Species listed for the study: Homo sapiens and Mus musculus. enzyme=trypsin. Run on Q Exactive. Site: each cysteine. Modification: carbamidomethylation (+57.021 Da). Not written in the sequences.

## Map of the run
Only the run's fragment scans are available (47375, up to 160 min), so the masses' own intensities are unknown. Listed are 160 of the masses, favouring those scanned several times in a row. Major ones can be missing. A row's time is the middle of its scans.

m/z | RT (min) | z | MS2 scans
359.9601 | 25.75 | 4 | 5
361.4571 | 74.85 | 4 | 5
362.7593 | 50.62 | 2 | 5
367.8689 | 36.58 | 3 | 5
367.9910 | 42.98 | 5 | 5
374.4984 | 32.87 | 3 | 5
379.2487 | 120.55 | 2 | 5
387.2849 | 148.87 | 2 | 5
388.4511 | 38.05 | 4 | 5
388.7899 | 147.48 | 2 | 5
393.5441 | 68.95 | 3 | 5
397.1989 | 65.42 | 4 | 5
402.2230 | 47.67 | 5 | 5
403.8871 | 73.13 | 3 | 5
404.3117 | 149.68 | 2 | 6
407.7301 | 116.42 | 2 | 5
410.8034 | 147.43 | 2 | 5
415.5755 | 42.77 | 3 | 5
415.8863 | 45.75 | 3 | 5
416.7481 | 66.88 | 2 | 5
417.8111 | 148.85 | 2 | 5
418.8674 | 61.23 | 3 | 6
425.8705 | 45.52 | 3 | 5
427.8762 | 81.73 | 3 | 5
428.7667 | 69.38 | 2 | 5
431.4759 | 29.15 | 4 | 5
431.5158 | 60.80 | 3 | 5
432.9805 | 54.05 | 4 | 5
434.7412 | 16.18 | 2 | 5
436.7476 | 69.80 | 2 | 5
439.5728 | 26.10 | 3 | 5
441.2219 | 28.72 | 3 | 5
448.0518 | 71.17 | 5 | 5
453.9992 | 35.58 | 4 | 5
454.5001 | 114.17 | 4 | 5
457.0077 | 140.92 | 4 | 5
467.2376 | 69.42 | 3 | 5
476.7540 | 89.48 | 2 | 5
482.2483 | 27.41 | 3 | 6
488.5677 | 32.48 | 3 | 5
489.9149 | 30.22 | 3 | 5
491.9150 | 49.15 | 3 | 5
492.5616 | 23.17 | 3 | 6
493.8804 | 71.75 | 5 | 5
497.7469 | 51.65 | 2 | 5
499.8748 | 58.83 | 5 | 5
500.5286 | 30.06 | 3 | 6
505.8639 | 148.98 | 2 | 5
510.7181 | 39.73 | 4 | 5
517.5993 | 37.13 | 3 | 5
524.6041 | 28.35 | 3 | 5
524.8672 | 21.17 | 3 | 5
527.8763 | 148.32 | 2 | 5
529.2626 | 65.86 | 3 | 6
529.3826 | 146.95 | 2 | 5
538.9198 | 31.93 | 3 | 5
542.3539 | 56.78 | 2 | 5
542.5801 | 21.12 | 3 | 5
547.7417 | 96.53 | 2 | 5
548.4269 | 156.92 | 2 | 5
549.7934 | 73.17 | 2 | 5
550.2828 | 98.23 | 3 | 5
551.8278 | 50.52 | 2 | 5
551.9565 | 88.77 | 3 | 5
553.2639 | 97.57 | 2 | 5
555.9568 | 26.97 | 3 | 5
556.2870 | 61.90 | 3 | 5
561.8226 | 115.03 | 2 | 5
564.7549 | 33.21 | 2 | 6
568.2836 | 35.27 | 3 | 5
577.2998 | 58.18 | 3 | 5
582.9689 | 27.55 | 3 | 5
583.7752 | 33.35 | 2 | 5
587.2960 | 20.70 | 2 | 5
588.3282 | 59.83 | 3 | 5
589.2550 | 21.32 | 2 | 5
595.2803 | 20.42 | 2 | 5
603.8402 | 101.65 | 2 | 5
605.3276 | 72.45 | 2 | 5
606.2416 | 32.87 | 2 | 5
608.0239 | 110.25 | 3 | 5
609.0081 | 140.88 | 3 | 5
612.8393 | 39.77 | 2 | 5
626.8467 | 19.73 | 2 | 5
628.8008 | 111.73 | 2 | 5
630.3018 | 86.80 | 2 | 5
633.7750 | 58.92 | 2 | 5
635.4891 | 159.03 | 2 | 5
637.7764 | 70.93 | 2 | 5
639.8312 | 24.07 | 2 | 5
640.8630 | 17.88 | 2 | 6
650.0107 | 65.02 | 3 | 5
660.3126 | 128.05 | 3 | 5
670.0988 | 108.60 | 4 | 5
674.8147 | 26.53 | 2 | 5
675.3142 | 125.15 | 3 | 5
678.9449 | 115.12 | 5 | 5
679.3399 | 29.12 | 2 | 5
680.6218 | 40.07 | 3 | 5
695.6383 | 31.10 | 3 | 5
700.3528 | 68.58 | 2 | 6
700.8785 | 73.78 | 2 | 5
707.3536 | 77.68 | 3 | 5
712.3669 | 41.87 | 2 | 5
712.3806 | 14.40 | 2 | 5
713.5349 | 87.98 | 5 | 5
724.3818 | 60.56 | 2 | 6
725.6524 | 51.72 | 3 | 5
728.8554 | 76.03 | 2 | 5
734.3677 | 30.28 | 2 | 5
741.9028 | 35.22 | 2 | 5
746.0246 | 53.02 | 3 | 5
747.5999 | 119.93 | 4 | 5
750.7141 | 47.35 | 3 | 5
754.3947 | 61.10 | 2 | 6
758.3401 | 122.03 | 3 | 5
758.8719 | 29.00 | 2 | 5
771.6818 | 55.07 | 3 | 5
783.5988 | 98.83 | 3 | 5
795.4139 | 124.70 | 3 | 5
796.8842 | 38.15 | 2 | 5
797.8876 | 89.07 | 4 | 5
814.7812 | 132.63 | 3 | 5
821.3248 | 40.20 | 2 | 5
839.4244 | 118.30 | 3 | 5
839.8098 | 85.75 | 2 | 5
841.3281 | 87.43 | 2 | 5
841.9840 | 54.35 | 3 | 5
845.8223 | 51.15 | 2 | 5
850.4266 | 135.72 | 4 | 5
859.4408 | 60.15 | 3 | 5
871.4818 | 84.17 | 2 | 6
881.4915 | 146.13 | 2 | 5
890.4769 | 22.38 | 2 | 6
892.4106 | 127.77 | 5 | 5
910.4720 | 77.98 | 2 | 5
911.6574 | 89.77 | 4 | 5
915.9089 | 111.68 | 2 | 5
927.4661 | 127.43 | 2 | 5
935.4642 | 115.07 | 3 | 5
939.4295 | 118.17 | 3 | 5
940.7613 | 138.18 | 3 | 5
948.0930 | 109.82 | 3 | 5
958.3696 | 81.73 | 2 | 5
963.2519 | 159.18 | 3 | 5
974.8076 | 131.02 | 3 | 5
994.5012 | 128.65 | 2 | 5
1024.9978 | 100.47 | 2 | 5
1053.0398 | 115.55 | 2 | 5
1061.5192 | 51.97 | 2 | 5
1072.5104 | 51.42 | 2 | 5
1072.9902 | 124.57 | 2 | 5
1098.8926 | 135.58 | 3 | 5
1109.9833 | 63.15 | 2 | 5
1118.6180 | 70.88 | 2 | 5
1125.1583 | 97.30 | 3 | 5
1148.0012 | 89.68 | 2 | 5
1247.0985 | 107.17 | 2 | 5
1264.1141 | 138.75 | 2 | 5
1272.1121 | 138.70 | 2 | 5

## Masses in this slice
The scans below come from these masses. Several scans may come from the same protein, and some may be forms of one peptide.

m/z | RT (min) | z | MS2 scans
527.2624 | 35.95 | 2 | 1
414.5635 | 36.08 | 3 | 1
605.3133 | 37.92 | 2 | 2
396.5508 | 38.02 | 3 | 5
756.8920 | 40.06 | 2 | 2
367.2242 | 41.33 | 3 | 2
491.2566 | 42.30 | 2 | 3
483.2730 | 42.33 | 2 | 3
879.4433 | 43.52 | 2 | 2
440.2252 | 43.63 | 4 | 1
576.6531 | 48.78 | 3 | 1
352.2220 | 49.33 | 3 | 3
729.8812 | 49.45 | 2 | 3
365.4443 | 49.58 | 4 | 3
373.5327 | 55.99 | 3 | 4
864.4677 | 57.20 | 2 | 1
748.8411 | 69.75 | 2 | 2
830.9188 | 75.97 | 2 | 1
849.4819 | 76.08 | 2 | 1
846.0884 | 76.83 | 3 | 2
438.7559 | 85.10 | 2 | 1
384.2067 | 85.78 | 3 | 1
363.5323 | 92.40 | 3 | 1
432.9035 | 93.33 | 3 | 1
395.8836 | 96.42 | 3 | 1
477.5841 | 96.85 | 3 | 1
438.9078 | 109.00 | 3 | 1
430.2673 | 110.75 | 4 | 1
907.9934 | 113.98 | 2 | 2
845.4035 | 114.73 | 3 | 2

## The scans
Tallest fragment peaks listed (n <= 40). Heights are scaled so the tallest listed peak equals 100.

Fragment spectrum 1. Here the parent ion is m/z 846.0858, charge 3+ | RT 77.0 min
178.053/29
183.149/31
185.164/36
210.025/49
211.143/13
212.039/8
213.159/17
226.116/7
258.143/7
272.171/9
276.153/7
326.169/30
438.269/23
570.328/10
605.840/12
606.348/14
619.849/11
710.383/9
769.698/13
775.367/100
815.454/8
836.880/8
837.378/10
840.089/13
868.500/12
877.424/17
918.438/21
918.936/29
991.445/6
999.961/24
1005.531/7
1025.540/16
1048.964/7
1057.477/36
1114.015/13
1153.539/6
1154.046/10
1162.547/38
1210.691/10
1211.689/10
Interpretation: LVPLDYGEDDKNATKGTVNTEEK
Probability correct: 90%
Interpreted peaks:
- 775.367: y21(3+)
- 1162.547: y21(2+)
- 1057.477: y19(2+)
- 185.164: a2
- 326.169: internal PLD
- 918.936: y17(2+) M+1
- 999.961: y18(2+)
- 918.438: y17(2+)
- 213.159: b2
- 877.424: y8
- 1114.015: y20(2+)
- 840.089: precursor-H2O(3+)
- 1154.046: y21-NH3(2+)
- 710.383: y13(2+)
- 1005.531: y9
- 276.153: y2
- 258.143: y2-H2O
- 1048.964: y19-NH3(2+)
- 991.445: y18-NH3(2+)
- 1153.539: y21-H2O(2+)

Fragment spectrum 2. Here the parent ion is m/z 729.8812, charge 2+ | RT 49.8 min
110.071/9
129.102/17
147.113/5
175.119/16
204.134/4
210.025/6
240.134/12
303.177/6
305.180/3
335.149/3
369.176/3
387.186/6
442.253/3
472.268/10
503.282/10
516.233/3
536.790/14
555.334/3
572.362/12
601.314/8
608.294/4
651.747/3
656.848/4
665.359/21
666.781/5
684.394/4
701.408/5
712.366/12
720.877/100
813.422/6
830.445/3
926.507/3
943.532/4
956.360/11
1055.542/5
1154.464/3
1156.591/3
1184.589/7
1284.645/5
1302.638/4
Interpretation: EKEELEEIRQR
Probability correct: 99%
Interpreted peaks:
- 720.877: precursor-H2O(2+)
- 665.359: y10(2+)
- 175.119: y1
- 536.790: y8(2+)
- 572.362: y4
- 240.134: b2-H2O
- 472.268: y7(2+)
- 601.314: y9(2+)
- 1184.589: y9-NH3
- 813.422: y6-NH3
- 303.177: y2
- 387.186: b3
- 1284.645: b10
- 701.408: y5
- 1055.542: y8-NH3
- 943.532: y7
- 656.848: y10-NH3(2+)
- 926.507: y7-NH3
- 1156.591: b9
- 369.176: b3-H2O
- 442.253: y3-NH3
- 516.233: b4
- 830.445: y6
- 555.334: y4-NH3

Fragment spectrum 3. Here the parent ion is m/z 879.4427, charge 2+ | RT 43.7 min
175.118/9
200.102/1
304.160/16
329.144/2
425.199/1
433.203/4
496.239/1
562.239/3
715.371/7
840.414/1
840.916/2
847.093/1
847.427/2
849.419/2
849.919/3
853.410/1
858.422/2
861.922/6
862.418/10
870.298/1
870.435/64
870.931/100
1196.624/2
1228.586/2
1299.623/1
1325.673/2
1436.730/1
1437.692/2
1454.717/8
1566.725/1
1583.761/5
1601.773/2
Interpretation: QAELAAQKAREEEER
Probability correct: 90%
Interpreted peaks:
- 870.931: precursor-NH3(2+)
- 870.435: precursor-H2O(2+)
- 304.160: y2
- 175.118: y1
- 1454.717: b13
- 715.371: y12(2+)
- 1583.761: b14
- 433.203: y3
- 562.239: y4
- 1325.673: b12
- 329.144: b3
- 1228.586: y10-NH3
- 1437.692: b13-NH3
- 1196.624: b11
- 1299.623: y11-NH3
- 1566.725: b14-NH3
- 496.239: b5-NH3
- 425.199: b4-NH3
- 200.102: b2

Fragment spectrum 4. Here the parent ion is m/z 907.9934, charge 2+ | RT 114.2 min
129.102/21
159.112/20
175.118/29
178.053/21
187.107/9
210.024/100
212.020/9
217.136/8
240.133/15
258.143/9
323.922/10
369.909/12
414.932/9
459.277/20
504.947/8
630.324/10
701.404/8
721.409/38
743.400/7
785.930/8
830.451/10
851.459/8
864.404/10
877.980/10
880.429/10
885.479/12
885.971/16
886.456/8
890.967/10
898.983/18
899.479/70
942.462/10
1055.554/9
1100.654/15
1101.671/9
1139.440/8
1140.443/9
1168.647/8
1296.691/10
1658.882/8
Interpretation: IMEKQLLEELERQR
Probability correct: 99%
Interpreted peaks:
- 899.479: precursor-NH3(2+)
- 721.409: y11(2+)
- 175.118: y1
- 459.277: y3
- 898.983: precursor-H2O(2+)
- 240.133: internal EK-H2O
- 630.324: b5
- 830.451: y6
- 1296.691: y10-NH3
- 942.462: y7-NH3
- 258.143: internal EK
- 1055.554: y8-NH3
- 785.930: y12(2+)
- 701.404: y5
- 851.459: y13(2+)
- 217.136: a2

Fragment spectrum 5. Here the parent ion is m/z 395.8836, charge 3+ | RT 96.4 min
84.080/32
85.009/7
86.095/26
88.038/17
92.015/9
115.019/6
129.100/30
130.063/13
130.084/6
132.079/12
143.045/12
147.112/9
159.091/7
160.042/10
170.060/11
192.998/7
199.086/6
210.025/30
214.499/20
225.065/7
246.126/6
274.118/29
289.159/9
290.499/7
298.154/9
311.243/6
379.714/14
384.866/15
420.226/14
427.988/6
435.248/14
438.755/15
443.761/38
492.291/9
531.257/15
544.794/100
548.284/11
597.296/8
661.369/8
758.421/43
Interpretation: PPDRIDIFGR
Probability correct: 55%
Interpreted peaks:
- 544.794: y9(2+)
- 86.095: imm(L/I)
- 88.038: imm(D)
- 438.755: y7(2+)
- 492.291: y4
- 597.296: internal PDRID

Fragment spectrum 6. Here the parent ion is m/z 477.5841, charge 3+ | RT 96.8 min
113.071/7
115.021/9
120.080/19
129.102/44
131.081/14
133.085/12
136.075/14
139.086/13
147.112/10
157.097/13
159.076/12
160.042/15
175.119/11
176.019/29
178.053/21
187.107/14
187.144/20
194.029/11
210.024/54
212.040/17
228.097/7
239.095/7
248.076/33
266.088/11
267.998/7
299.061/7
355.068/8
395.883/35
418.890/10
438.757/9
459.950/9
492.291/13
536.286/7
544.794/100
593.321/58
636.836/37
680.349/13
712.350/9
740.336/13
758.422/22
Interpretation: ASSPPDRIDIFGR
Probability correct: 99%
Interpreted peaks:
- 544.794: y9(2+)
- 593.321: y10(2+)
- 636.836: y11(2+)
- 395.883: y10(3+)
- 120.080: imm(F)
- 131.081: a2
- 492.291: y4
- 680.349: y12(2+)
- 159.076: b2
- 175.119: y1
- 438.757: y7(2+)
- 228.097: b3-H2O
- 536.286: y9-NH3(2+)

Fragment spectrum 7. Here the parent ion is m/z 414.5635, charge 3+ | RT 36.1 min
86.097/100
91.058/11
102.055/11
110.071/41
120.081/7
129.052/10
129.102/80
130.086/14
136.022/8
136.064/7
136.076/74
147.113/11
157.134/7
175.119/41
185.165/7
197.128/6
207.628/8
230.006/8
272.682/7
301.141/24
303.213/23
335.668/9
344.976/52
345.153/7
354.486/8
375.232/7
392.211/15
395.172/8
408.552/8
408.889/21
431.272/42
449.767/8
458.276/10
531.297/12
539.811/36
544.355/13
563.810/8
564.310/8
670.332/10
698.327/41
Interpretation: YYRGSALQKR
Probability correct: 99%
Interpreted peaks:
- 86.097: imm(L/I)
- 136.076: imm(Y)
- 431.272: y3
- 698.327: b6
- 175.119: y1
- 539.811: y9(2+)
- 303.213: y2
- 408.889: precursor-NH3(3+)
- 544.355: y4
- 531.297: y9-NH3(2+)
- 458.276: y8(2+)
- 670.332: a6
- 207.628: y3-NH3(2+)
- 449.767: y8-NH3(2+)
- 272.682: y4(2+)

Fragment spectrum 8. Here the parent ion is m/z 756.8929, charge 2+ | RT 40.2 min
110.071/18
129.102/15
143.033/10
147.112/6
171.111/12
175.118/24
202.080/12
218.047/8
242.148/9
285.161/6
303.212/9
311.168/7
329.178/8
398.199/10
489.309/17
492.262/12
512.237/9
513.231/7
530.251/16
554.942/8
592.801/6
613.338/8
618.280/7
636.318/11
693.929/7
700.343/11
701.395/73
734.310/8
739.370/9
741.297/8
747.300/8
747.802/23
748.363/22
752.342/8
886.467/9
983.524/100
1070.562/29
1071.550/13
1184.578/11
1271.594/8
Interpretation: LGASNSPGQPN(deam)SVKR
Probability correct: 98%
Interpreted peaks:
- 983.524: y9
- 701.395: y6
- 1070.562: y10
- 175.118: y1
- 748.363: precursor-NH3(2+)
- 489.309: y4
- 530.251: b6
- 171.111: b2
- 492.262: y9(2+)
- 202.080: internal SN
- 1184.578: y11
- 700.343: y14(2+)
- 636.318: y12(2+)
- 303.212: y2
- 242.148: b3
- 886.467: y8
- 512.237: b6-H2O
- 329.178: b4
- 513.231: b6-NH3
- 311.168: b4-H2O
- 592.801: y11(2+)

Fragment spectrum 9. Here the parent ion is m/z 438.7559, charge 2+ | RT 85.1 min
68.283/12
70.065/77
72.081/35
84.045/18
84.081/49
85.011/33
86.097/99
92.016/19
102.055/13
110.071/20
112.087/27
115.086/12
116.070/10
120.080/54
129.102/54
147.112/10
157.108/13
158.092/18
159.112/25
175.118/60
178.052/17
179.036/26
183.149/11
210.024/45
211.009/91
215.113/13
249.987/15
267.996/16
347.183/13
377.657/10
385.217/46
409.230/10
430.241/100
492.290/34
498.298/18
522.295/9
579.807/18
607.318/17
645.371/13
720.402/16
Interpretation: RIDIFGR
Probability correct: 99%
Interpreted peaks:
- 430.241: precursor-NH3(2+)
- 86.097: imm(L/I)
- 175.118: y1
- 120.080: imm(F)
- 385.217: b3
- 492.290: y4
- 112.087: imm(R-NH3)
- 498.298: b4
- 158.092: y1-NH3
- 607.318: y5
- 720.402: y6
- 157.108: y1-H2O
- 215.113: y2-NH3
- 645.371: b5

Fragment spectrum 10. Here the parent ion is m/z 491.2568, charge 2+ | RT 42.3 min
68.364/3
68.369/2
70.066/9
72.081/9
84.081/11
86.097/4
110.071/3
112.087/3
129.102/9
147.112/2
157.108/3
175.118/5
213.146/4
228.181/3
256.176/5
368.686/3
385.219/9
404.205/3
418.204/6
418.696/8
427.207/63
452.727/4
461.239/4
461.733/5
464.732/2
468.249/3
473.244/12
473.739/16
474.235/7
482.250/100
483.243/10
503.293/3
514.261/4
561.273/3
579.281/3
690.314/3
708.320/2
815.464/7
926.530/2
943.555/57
Interpretation: unassigned

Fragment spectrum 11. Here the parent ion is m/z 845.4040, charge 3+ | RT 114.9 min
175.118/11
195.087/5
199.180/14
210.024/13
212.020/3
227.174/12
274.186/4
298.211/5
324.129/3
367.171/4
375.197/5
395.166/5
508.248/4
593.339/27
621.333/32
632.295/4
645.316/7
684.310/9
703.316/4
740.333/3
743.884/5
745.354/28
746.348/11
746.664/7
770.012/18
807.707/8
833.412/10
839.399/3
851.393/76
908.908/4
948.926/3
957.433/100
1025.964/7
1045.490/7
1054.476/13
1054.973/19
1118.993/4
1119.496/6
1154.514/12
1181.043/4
Interpretation: LLAEGHPDPDAELQRMEQEAER
Probability correct: 99%
Interpreted peaks:
- 957.433: y16(2+)
- 851.393: y14(2+)
- 621.333: b6
- 745.354: y12(2+)
- 593.339: a6
- 1054.973: y18(2+) M+1
- 770.012: y20(3+)
- 199.180: a2
- 1054.476: y18(2+)
- 1154.514: y20(2+)
- 227.174: b2
- 175.118: y1
- 833.412: b8
- 807.707: y21(3+)
- 645.316: y10(2+)
- 1045.490: b10
- 1025.964: y17(2+)
- 1119.496: y19(2+) M+1
- 195.087: internal GH
- 298.211: b3
- 395.166: internal AEGH
- 375.197: y3
- 908.908: y15(2+)
- 1118.993: y19(2+)
- 632.295: y5
- 839.399: precursor-H2O(3+)
- 324.129: internal EGH
- 948.926: y16-NH3(2+)

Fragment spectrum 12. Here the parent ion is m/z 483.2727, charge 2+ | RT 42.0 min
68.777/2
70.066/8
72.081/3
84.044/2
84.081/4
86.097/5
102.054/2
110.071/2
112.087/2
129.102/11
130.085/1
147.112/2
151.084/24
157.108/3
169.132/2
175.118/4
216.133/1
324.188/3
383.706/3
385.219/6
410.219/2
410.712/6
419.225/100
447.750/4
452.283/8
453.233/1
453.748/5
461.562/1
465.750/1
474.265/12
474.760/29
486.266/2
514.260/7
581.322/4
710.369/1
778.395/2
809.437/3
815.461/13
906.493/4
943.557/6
Interpretation: no reliable match

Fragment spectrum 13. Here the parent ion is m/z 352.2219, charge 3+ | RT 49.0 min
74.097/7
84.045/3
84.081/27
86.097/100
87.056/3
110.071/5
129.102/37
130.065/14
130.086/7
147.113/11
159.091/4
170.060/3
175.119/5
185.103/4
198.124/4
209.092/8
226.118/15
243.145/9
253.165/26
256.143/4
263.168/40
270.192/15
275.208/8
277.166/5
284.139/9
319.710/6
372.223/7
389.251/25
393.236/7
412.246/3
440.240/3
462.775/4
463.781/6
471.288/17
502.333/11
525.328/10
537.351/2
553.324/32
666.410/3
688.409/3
Interpretation: IRPWINKK
Probability correct: 99%
Interpreted peaks:
- 86.097: imm(L/I)
- 129.102: y1-H2O
- 553.324: b4
- 84.081: imm(K-NH3)
- 253.165: b2-NH3
- 389.251: y3
- 471.288: y7(2+)
- 270.192: b2
- 502.333: y4
- 147.113: y1
- 525.328: a4
- 284.139: internal PW
- 243.145: internal NK
- 275.208: y2
- 372.223: y3-NH3
- 393.236: y6(2+)
- 130.086: y1-NH3
- 277.166: b4(2+)
- 175.119: b3-H2O(2+)
- 159.091: imm(W)
- 462.775: y7-NH3(2+)
- 256.143: internal PW-CO
- 87.056: imm(N)
- 440.240: internal RPW
- 688.409: y5
- 666.410: b5

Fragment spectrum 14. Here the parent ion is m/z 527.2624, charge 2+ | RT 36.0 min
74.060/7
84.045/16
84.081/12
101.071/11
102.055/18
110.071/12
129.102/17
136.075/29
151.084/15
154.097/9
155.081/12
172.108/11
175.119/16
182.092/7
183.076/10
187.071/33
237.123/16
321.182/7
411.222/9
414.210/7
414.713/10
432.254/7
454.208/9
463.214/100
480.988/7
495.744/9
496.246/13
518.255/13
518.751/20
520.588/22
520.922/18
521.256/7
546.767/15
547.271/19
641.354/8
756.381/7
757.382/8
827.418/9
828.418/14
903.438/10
Interpretation: RVEEELEK and a sodium ion in place of a proton (+21.982 Da), position not fixed by the fragments
Probability correct: 40%
Interpreted peaks:
- 518.751: precursor-NH3(2+)
- 102.055: imm(E)
- 129.102: y1-H2O
- 84.045: imm(E-H2O)
- 518.255: precursor-H2O(2+)
- 496.246: b4-H2O
- 84.081: imm(K-NH3)
- 454.208: b7(2+)
- 411.222: y3
- 756.381: b6

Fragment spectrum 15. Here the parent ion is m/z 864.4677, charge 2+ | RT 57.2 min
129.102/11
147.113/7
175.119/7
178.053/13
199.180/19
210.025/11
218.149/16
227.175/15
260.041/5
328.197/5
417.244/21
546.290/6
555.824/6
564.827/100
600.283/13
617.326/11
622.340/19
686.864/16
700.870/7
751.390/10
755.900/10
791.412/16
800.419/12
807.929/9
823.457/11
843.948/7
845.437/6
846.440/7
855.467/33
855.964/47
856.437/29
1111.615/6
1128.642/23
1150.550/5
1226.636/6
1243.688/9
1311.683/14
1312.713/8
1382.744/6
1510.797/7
Interpretation: ILEEN(deam)NRKIAEAQAK
Probability correct: 99%
Interpreted peaks:
- 564.827: y10(2+)
- 855.964: precursor-NH3(2+)
- 855.467: precursor-H2O(2+)
- 1128.642: y10
- 417.244: y4
- 199.180: a2
- 622.340: y11(2+)
- 686.864: y12(2+)
- 218.149: y2
- 791.412: b14(2+)
- 227.175: b2
- 1311.683: b11
- 600.283: b5
- 129.102: y1-H2O
- 617.326: y6
- 755.900: b13(2+)
- 751.390: y13(2+)
- 807.929: y14(2+)
- 1243.688: y11
- 1510.797: b13
- 147.113: y1
- 1382.744: b12
- 1111.615: b9
- 1226.636: y11-NH3
- 555.824: y10-H2O(2+)
- 546.290: y5
- 328.197: y3-H2O

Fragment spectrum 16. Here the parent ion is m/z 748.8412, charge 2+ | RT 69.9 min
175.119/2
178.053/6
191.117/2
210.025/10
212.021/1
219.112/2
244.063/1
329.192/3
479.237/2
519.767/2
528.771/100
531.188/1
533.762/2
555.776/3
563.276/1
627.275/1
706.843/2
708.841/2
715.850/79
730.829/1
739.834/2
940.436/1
Interpretation: AFSCASACGPRPGR at M+3
Probability correct: 75%
Interpreted peaks:
- 329.192: y3
- 219.112: b2
- 191.117: a2
- 479.237: y9(2+)
- 175.119: y1
- 940.436: y9-NH3

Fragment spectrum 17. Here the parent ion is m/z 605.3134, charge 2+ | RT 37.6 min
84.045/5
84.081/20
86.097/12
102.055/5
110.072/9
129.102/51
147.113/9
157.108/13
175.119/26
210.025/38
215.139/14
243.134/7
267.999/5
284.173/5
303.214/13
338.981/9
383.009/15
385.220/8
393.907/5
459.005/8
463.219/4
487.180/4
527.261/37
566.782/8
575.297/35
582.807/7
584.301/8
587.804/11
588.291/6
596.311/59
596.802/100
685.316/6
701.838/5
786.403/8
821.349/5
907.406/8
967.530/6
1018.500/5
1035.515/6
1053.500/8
Interpretation: RVEEELEKR with a sodium ion in place of a proton (+21.982 Da); the site is not settled
Probability correct: 90%
Interpreted peaks:
- 596.802: precursor-NH3(2+)
- 596.311: precursor-H2O(2+)
- 527.261: y8(2+)
- 175.119: y1
- 84.081: imm(K-NH3)
- 215.139: internal EL-CO
- 157.108: y1-H2O
- 303.214: y2
- 86.097: imm(L/I)
- 1053.500: y8
- 385.220: b3
- 907.406: b7
- 243.134: internal EL
- 1035.515: b8
- 1018.500: b8-NH3
- 102.055: imm(E)
- 84.045: imm(E-H2O)

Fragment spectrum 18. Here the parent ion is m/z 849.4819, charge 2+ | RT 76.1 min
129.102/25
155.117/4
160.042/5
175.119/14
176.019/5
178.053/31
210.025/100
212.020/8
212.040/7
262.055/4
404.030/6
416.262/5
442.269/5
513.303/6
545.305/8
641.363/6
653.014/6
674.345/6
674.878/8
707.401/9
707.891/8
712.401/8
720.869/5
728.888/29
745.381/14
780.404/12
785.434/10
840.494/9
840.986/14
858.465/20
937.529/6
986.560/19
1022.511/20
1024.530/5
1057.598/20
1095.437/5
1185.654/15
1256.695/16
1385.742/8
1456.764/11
Interpretation: KIAEAQAKLAEEQLR
Probability correct: 99%
Interpreted peaks:
- 728.888: y13(2+)
- 858.465: y7
- 1057.598: y9
- 986.560: y8
- 1256.695: y11
- 1185.654: y10
- 175.119: y1
- 745.381: y6
- 1456.764: y13
- 785.434: y14(2+)
- 840.494: b8
- 1385.742: y12
- 545.305: y4
- 712.401: b7
- 513.303: b5
- 641.363: b6
- 674.345: y5
- 442.269: b4
- 416.262: y3

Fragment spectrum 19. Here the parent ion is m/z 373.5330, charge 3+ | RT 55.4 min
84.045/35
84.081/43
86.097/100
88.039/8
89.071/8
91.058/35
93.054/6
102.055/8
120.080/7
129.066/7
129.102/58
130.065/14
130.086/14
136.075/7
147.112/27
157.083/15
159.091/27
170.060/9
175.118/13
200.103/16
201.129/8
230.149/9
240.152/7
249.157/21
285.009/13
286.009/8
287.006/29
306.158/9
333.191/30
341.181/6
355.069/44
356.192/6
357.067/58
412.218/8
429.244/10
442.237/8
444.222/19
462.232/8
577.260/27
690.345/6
Interpretation: TKAQLDEWK
Probability correct: 99%
Interpreted peaks:
- 86.097: imm(L/I)
- 129.102: y1-H2O
- 84.081: imm(K-NH3)
- 84.045: imm(E-H2O)
- 333.191: y2
- 577.260: y4
- 159.091: imm(W)
- 147.112: y1
- 444.222: y3-H2O
- 130.086: y1-NH3
- 429.244: b4
- 230.149: b2
- 88.039: imm(D)
- 102.055: imm(E)
- 462.232: y3
- 412.218: b4-NH3
- 690.345: y5

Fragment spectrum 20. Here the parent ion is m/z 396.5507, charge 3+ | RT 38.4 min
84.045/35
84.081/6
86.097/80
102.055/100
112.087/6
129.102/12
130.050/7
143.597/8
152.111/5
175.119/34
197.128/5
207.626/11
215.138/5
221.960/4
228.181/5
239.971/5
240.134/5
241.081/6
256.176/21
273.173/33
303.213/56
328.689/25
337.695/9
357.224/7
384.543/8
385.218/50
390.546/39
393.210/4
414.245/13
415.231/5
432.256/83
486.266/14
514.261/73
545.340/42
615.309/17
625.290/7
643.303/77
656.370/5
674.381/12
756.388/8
Relative to scan 17, this peptide measures about 21.98 Da lighter. Shared peaks include scan 17's b3, y1 and y2.
Interpretation: RVEEELEKR
Probability correct: 99%
Interpreted peaks:
- 102.055: imm(E)
- 432.256: y3
- 86.097: imm(L/I)
- 643.303: b5
- 514.261: b4
- 303.213: y2
- 385.218: b3
- 545.340: y4
- 390.546: precursor-H2O(3+)
- 84.045: imm(E-H2O)
- 175.119: y1
- 273.173: y4(2+)
- 328.689: y5-H2O(2+)
- 256.176: b2
- 615.309: a5
- 486.266: a4
- 414.245: y3-H2O
- 674.381: y5
- 207.626: y3-H2O(2+)
- 337.695: y5(2+)
- 143.597: y2-NH3(2+)
- 756.388: b6
- 357.224: a3
- 625.290: b5-H2O
- 84.081: imm(K-NH3)
- 112.087: imm(R-NH3)
- 152.111: y2(2+)
- 656.370: y5-H2O
- 228.181: a2
- 415.231: y3-NH3
- 393.210: y6-H2O(2+)

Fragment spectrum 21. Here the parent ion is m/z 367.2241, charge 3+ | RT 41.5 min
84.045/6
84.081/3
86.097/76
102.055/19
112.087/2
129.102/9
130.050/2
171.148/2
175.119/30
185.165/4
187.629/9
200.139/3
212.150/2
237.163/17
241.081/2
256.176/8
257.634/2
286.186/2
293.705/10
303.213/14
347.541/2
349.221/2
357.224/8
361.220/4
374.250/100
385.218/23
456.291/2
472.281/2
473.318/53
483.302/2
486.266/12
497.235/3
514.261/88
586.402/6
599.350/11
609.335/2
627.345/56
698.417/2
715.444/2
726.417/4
Interpretation: RVEELVAKR
Probability correct: 99%
Interpreted peaks:
- 374.250: y3
- 514.261: b4
- 86.097: imm(L/I)
- 627.345: b5
- 473.318: y4
- 175.119: y1
- 385.218: b3
- 102.055: imm(E)
- 237.163: y4(2+)
- 303.213: y2
- 486.266: a4
- 599.350: a5
- 293.705: y5(2+)
- 187.629: y3(2+)
- 256.176: b2
- 357.224: a3
- 586.402: y5
- 84.045: imm(E-H2O)
- 726.417: b6
- 361.220: precursor-H2O(3+)
- 200.139: internal AK
- 497.235: b4-NH3
- 84.081: imm(K-NH3)
- 609.335: b5-H2O
- 456.291: y4-NH3
- 698.417: y6-NH3
- 112.087: imm(R-NH3)
- 257.634: b4(2+)
- 472.281: y8(2+)
- 715.444: y6
- 349.221: y6-H2O(2+)
- 286.186: y2-NH3

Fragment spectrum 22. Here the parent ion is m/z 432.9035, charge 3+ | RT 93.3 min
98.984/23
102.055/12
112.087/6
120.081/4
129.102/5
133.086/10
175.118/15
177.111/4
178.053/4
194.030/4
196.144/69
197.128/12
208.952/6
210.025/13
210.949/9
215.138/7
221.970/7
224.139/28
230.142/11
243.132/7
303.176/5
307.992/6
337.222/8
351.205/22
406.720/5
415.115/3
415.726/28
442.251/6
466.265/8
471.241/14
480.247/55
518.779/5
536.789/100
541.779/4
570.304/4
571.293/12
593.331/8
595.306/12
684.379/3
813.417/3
Interpretation: (pyro)-QLLEELERQR
Probability correct: 99%
Interpreted peaks:
- 536.789: y8(2+)
- 480.247: y7(2+)
- 415.726: y6(2+)
- 351.205: y5(2+)
- 175.118: y1
- 471.241: y7-H2O(2+)
- 571.293: y4-NH3
- 197.128: a2
- 102.055: imm(E)
- 230.142: y3(2+)
- 593.331: y9(2+)
- 215.138: internal LE-CO
- 243.132: internal LE
- 112.087: imm(R-NH3)
- 442.251: y3-NH3
- 406.720: y6-H2O(2+)
- 303.176: y2
- 570.304: y4-H2O
- 813.417: y6-NH3
- 684.379: y5-NH3

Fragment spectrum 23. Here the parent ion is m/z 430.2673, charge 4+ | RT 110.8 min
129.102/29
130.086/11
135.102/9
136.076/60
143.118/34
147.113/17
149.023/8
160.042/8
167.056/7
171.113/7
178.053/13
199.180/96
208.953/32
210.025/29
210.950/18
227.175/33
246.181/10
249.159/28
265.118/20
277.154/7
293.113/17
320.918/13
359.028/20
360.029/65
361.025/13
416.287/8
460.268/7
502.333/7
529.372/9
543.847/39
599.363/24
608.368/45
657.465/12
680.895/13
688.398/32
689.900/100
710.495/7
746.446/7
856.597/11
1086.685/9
Interpretation: LLIYETEAKKIGLVK
Probability correct: 99%
Interpreted peaks:
- 689.900: y12(2+)
- 199.180: a2
- 136.076: imm(Y)
- 608.368: y11(2+)
- 543.847: y10(2+)
- 143.118: internal IG-CO
- 227.175: b2
- 129.102: y1-H2O
- 249.159: internal IY-CO
- 599.363: y11-H2O(2+)
- 265.118: internal YE-CO
- 147.113: y1
- 293.113: internal YE
- 680.895: y12-H2O(2+)
- 657.465: y6
- 856.597: y8
- 130.086: y1-NH3
- 246.181: y2
- 1086.685: y10
- 529.372: y5
- 416.287: y4
- 460.268: y12(3+)
- 171.113: internal IG
- 277.154: internal IY
- 746.446: y13(2+)

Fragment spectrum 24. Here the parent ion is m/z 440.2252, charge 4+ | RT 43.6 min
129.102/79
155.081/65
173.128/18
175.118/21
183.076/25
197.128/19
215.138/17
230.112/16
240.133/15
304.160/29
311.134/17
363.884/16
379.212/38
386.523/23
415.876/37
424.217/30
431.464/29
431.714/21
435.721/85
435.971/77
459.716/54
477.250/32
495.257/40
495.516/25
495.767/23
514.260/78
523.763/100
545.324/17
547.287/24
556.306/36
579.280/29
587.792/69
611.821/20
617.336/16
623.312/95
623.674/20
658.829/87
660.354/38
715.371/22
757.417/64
The same neutral mass as scan 3, at another charge and at about the same time. The peaks in common include scan 3's y1, y2 and y12(2+).
Interpretation: QAELAAQKAREEEER
Probability correct: 99%
Interpreted peaks:
- 523.763: y8(2+)
- 623.312: y10(2+)
- 658.829: y11(2+)
- 435.721: precursor-H2O(4+)
- 435.971: precursor-NH3(4+)
- 587.792: y9(2+)
- 459.716: y7(2+)
- 495.257: b5-H2O
- 415.876: y10(3+)
- 477.250: y12(3+)
- 424.217: b4-H2O
- 579.280: y9-NH3(2+)
- 304.160: y2
- 183.076: b2-NH3
- 715.371: y12(2+)
- 175.118: y1
- 311.134: b3-H2O

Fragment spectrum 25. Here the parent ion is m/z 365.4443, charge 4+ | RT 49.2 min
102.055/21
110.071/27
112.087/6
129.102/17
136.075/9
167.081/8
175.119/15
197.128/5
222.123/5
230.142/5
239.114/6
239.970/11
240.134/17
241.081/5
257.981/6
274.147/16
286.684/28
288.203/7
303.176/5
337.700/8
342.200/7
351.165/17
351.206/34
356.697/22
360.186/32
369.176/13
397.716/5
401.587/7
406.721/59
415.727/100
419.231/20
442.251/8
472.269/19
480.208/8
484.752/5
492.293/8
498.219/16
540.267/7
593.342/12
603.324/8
The same neutral mass as scan 2, in a different charge state. Shared peaks include scan 2's y1, y2 and y7(2+).
Interpretation: EKEELEEIRQR
Probability correct: 99%
Interpreted peaks:
- 415.727: y6(2+)
- 406.721: y6-H2O(2+)
- 351.206: y5(2+)
- 286.684: y4(2+)
- 102.055: a1
- 472.269: y7(2+)
- 240.134: b2-H2O
- 498.219: b4-H2O
- 175.119: y1
- 369.176: b3-H2O
- 442.251: y3-NH3
- 342.200: y5-H2O(2+)
- 112.087: imm(R-NH3)
- 303.176: y2
- 230.142: y3(2+)

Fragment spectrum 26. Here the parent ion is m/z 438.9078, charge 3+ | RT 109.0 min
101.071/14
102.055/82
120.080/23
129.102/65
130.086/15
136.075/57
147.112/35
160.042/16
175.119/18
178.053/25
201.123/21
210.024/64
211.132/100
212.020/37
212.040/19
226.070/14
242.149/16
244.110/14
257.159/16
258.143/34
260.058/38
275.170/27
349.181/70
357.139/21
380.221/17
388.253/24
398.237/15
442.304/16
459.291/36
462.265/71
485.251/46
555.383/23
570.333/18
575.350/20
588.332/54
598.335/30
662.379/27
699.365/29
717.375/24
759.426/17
Interpretation: SVRDTPAKNAQK
Probability correct: 40%
Interpreted peaks:
- 129.102: y1-H2O
- 485.251: b9(2+)
- 147.112: y1
- 258.143: y2-NH3
- 275.170: y2
- 257.159: y2-H2O
- 130.086: y1-NH3
- 101.071: imm(Q)

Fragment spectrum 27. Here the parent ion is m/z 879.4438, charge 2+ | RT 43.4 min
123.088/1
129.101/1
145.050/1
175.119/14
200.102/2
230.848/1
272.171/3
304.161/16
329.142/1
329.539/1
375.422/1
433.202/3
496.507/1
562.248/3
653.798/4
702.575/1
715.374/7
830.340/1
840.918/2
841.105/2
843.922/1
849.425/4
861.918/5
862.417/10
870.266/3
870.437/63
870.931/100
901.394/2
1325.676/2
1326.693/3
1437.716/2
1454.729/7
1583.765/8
The same neutral mass as scan 24, in a different charge state and at about the same time. Recurring here: scan 24's y1, y2 and y12(2+).
Interpretation: QAELAAQKAREEEER
Probability correct: 90%
Interpreted peaks:
- 870.931: precursor-NH3(2+)
- 870.437: precursor-H2O(2+)
- 304.161: y2
- 175.119: y1
- 1583.765: b14
- 715.374: y12(2+)
- 1454.729: b13
- 433.202: y3
- 562.248: y4
- 1437.716: b13-NH3
- 1325.676: b12
- 200.102: b2
- 901.394: y7-NH3
- 329.142: b3

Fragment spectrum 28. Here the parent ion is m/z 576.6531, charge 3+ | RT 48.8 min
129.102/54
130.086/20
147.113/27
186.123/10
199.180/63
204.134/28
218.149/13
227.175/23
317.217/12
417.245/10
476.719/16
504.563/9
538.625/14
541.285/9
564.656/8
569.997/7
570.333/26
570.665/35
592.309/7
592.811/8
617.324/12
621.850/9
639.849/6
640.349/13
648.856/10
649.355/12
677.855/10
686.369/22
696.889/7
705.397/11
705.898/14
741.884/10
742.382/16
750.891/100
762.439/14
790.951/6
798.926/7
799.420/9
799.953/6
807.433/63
Interpretation: ILEENNRKIAEAQAK at M+1
Probability correct: 99%
Interpreted peaks:
- 750.891: y13(2+)
- 199.180: a2
- 807.433: y14(2+)
- 129.102: y1-H2O
- 147.113: y1
- 227.175: b2
- 686.369: y12(2+)
- 130.086: y1-NH3
- 742.382: y13-NH3(2+)
- 538.625: y14(3+)
- 218.149: y2
- 617.324: y6
- 741.884: y13-H2O(2+)
- 677.855: y12-NH3(2+)
- 417.245: y4
- 621.850: y11(2+)
- 798.926: y14-NH3(2+)

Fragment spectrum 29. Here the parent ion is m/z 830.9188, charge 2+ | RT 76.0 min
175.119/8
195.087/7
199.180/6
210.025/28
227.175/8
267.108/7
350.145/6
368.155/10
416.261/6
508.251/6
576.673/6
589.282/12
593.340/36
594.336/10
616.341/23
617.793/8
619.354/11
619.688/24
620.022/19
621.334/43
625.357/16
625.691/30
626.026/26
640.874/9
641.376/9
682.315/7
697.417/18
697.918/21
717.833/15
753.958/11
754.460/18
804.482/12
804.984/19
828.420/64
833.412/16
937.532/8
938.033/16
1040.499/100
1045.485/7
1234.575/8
Compared with scan 11, this peptide measures about 873.37 Da lighter. Recurring here: that scan's b2, b6, b8, b10 and y1. Shifted by that mass, divided by the ion's charge: that scan's y17(2+) to 589.282 (y10(2+) here), y18(2+) to 617.793 (y11(2+) here), y19(2+) to 682.315 (y12(2+) here), y20(2+) to 717.833 (y13(2+) here).
Interpretation: LLAEGHPDPDAELQR
Probability correct: 99%
Interpreted peaks:
- 1040.499: y9
- 828.420: y7
- 621.334: b6
- 593.340: a6
- 616.341: y5
- 833.412: b8
- 717.833: y13(2+)
- 589.282: y10(2+)
- 227.175: b2
- 617.793: y11(2+)
- 175.119: y1
- 1234.575: y11
- 195.087: internal GH
- 682.315: y12(2+)
- 1045.485: b10
- 350.145: internal HPD
- 416.261: y3
- 199.180: a2

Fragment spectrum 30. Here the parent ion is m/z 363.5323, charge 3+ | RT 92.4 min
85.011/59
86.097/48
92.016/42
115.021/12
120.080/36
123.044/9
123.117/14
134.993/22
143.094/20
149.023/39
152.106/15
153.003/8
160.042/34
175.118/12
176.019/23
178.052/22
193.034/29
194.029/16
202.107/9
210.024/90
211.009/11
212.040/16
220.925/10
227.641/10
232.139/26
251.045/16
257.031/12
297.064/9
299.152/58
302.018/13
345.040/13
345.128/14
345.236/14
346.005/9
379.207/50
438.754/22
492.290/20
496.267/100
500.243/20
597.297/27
Relative to scan 9, this peptide measures about 212.08 Da heavier. Recurring here: scan 9's y1 and y4. Moved by the same mass: that scan's b3 to 597.297 (b5 here).
Interpretation: PDRIDIFGR
Probability correct: 99%
Interpreted peaks:
- 496.267: y8(2+)
- 299.152: b5(2+)
- 379.207: y3
- 86.097: imm(L/I)
- 120.080: imm(F)
- 597.297: b5
- 232.139: y2
- 438.754: y7(2+)
- 500.243: internal DRID
- 492.290: y4
- 175.118: y1

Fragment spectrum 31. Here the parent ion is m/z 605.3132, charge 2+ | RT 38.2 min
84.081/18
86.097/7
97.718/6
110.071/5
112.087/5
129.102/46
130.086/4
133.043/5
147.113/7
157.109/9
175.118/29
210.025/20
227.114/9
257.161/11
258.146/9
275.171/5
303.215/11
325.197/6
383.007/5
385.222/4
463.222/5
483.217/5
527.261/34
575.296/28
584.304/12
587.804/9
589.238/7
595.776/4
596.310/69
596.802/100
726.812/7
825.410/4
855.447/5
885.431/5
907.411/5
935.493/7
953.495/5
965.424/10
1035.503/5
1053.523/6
Same precursor as scan 17. The peaks in common include that scan's b3, b7, b8, y1, y2, y8 and y8(2+).
Interpretation: RVEEELEKR with a sodium ion in place of a proton (+21.982 Da); the site is not settled
Probability correct: 90%
Interpreted peaks:
- 596.802: precursor-NH3(2+)
- 596.310: precursor-H2O(2+)
- 527.261: y8(2+)
- 175.118: y1
- 84.081: imm(K-NH3)
- 303.215: y2
- 157.109: y1-H2O
- 258.146: internal EK
- 86.097: imm(L/I)
- 1053.523: y8
- 112.087: imm(R-NH3)
- 1035.503: b8
- 907.411: b7
- 825.410: y6
- 385.222: b3

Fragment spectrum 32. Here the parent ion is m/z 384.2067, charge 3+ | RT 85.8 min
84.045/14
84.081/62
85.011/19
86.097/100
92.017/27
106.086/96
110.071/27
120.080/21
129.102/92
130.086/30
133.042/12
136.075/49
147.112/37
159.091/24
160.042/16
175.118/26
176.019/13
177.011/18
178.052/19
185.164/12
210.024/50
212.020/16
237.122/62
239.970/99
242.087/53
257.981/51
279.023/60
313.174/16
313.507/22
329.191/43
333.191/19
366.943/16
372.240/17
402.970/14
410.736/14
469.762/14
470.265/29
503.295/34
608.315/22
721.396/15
Interpretation: CGLVLSW(diox)KR
Probability correct: 60%
Interpreted peaks:
- 86.097: imm(L/I)
- 84.081: imm(K-NH3)
- 175.118: y1
- 159.091: imm(W)
- 608.315: y4
- 721.396: y5
- 410.736: y6(2+)
- 133.042: a1

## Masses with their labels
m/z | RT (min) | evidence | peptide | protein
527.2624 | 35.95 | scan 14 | RVEEELEK plus a sodium ion in place of a proton (+21.982 Da), site not determined (only a guess) | ARGLU1, if the peptide is right
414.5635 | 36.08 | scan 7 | YYRGSALQKR | RBM25
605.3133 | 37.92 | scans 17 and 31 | RVEEELEKR plus a sodium ion in place of a proton (+21.982 Da), site not determined | ARGLU1
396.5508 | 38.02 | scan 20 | RVEEELEKR | ARGLU1
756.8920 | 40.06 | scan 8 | LGASNSPGQPN(deam)SVKR | RBM25
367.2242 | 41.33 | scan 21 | RVEELVAKR | ARGLU1
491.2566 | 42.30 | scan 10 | unknown | -
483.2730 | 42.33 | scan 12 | unknown | -
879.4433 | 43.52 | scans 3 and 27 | QAELAAQKAREEEER | ARGLU1
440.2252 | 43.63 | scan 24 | QAELAAQKAREEEER | ARGLU1
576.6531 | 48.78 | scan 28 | ILEENNRKIAEAQAK at M+1 | ARGLU1
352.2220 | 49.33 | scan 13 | IRPWINKK | RBM25
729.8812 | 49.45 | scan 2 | EKEELEEIRQR | RBM25
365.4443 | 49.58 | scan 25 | EKEELEEIRQR | RBM25
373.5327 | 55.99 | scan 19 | TKAQLDEWK | RBM25
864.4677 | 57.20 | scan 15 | ILEEN(deam)NRKIAEAQAK | ARGLU1
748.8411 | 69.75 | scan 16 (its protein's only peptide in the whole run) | AFSCASACGPRPGR at M+3 (uncertain) | Krt86 of Mus musculus (or a close relative), a contaminant, if the peptide is right (rests on one peptide)
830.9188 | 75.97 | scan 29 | LLAEGHPDPDAELQR | RBM25
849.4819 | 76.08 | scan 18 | KIAEAQAKLAEEQLR | ARGLU1
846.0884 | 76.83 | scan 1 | LVPLDYGEDDKNATKGTVNTEEK | RBM25
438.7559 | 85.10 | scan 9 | RIDIFGR | ARGLU1
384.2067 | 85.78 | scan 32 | CGLVLSW(diox)KR (uncertain) | RBM25, if the peptide is right
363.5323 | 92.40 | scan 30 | PDRIDIFGR | ARGLU1
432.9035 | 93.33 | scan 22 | (pyro)-QLLEELERQR | ARGLU1
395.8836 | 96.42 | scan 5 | PPDRIDIFGR (uncertain) | ARGLU1, if the peptide is right
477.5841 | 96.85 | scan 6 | ASSPPDRIDIFGR | ARGLU1
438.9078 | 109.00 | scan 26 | SVRDTPAKNAQK (only a guess) | -
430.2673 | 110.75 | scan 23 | LLIYETEAKKIGLVK | RBM25
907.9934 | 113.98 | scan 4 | IMEKQLLEELERQR | ARGLU1
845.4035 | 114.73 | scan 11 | LLAEGHPDPDAELQRMEQEAER | RBM25

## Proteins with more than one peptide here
- Scans 1, 2, 7, 8, 11, 13, 19, 23, 25 and 29: 9 peptides of RNA-binding protein 25 (RBM25, P49756, Homo sapiens). These scans cover residues 165-173, 512-521, 539-571, 672-686, 712-734, 771-778 and 829-843 of its 843 residues. Scan 32 may belong here too.
- Scans 3, 4, 6, 9, 15, 17, 18, 20, 21, 22, 24, 27, 28, 30 and 31: 10 peptides of Arginine and glutamate-rich protein 1 (ARGLU1, Q9NWB6, Homo sapiens). These scans cover residues 75-87, 133-149, 167-195 and 204-225 of its 273 residues. Scans 5 and 14 may belong here too.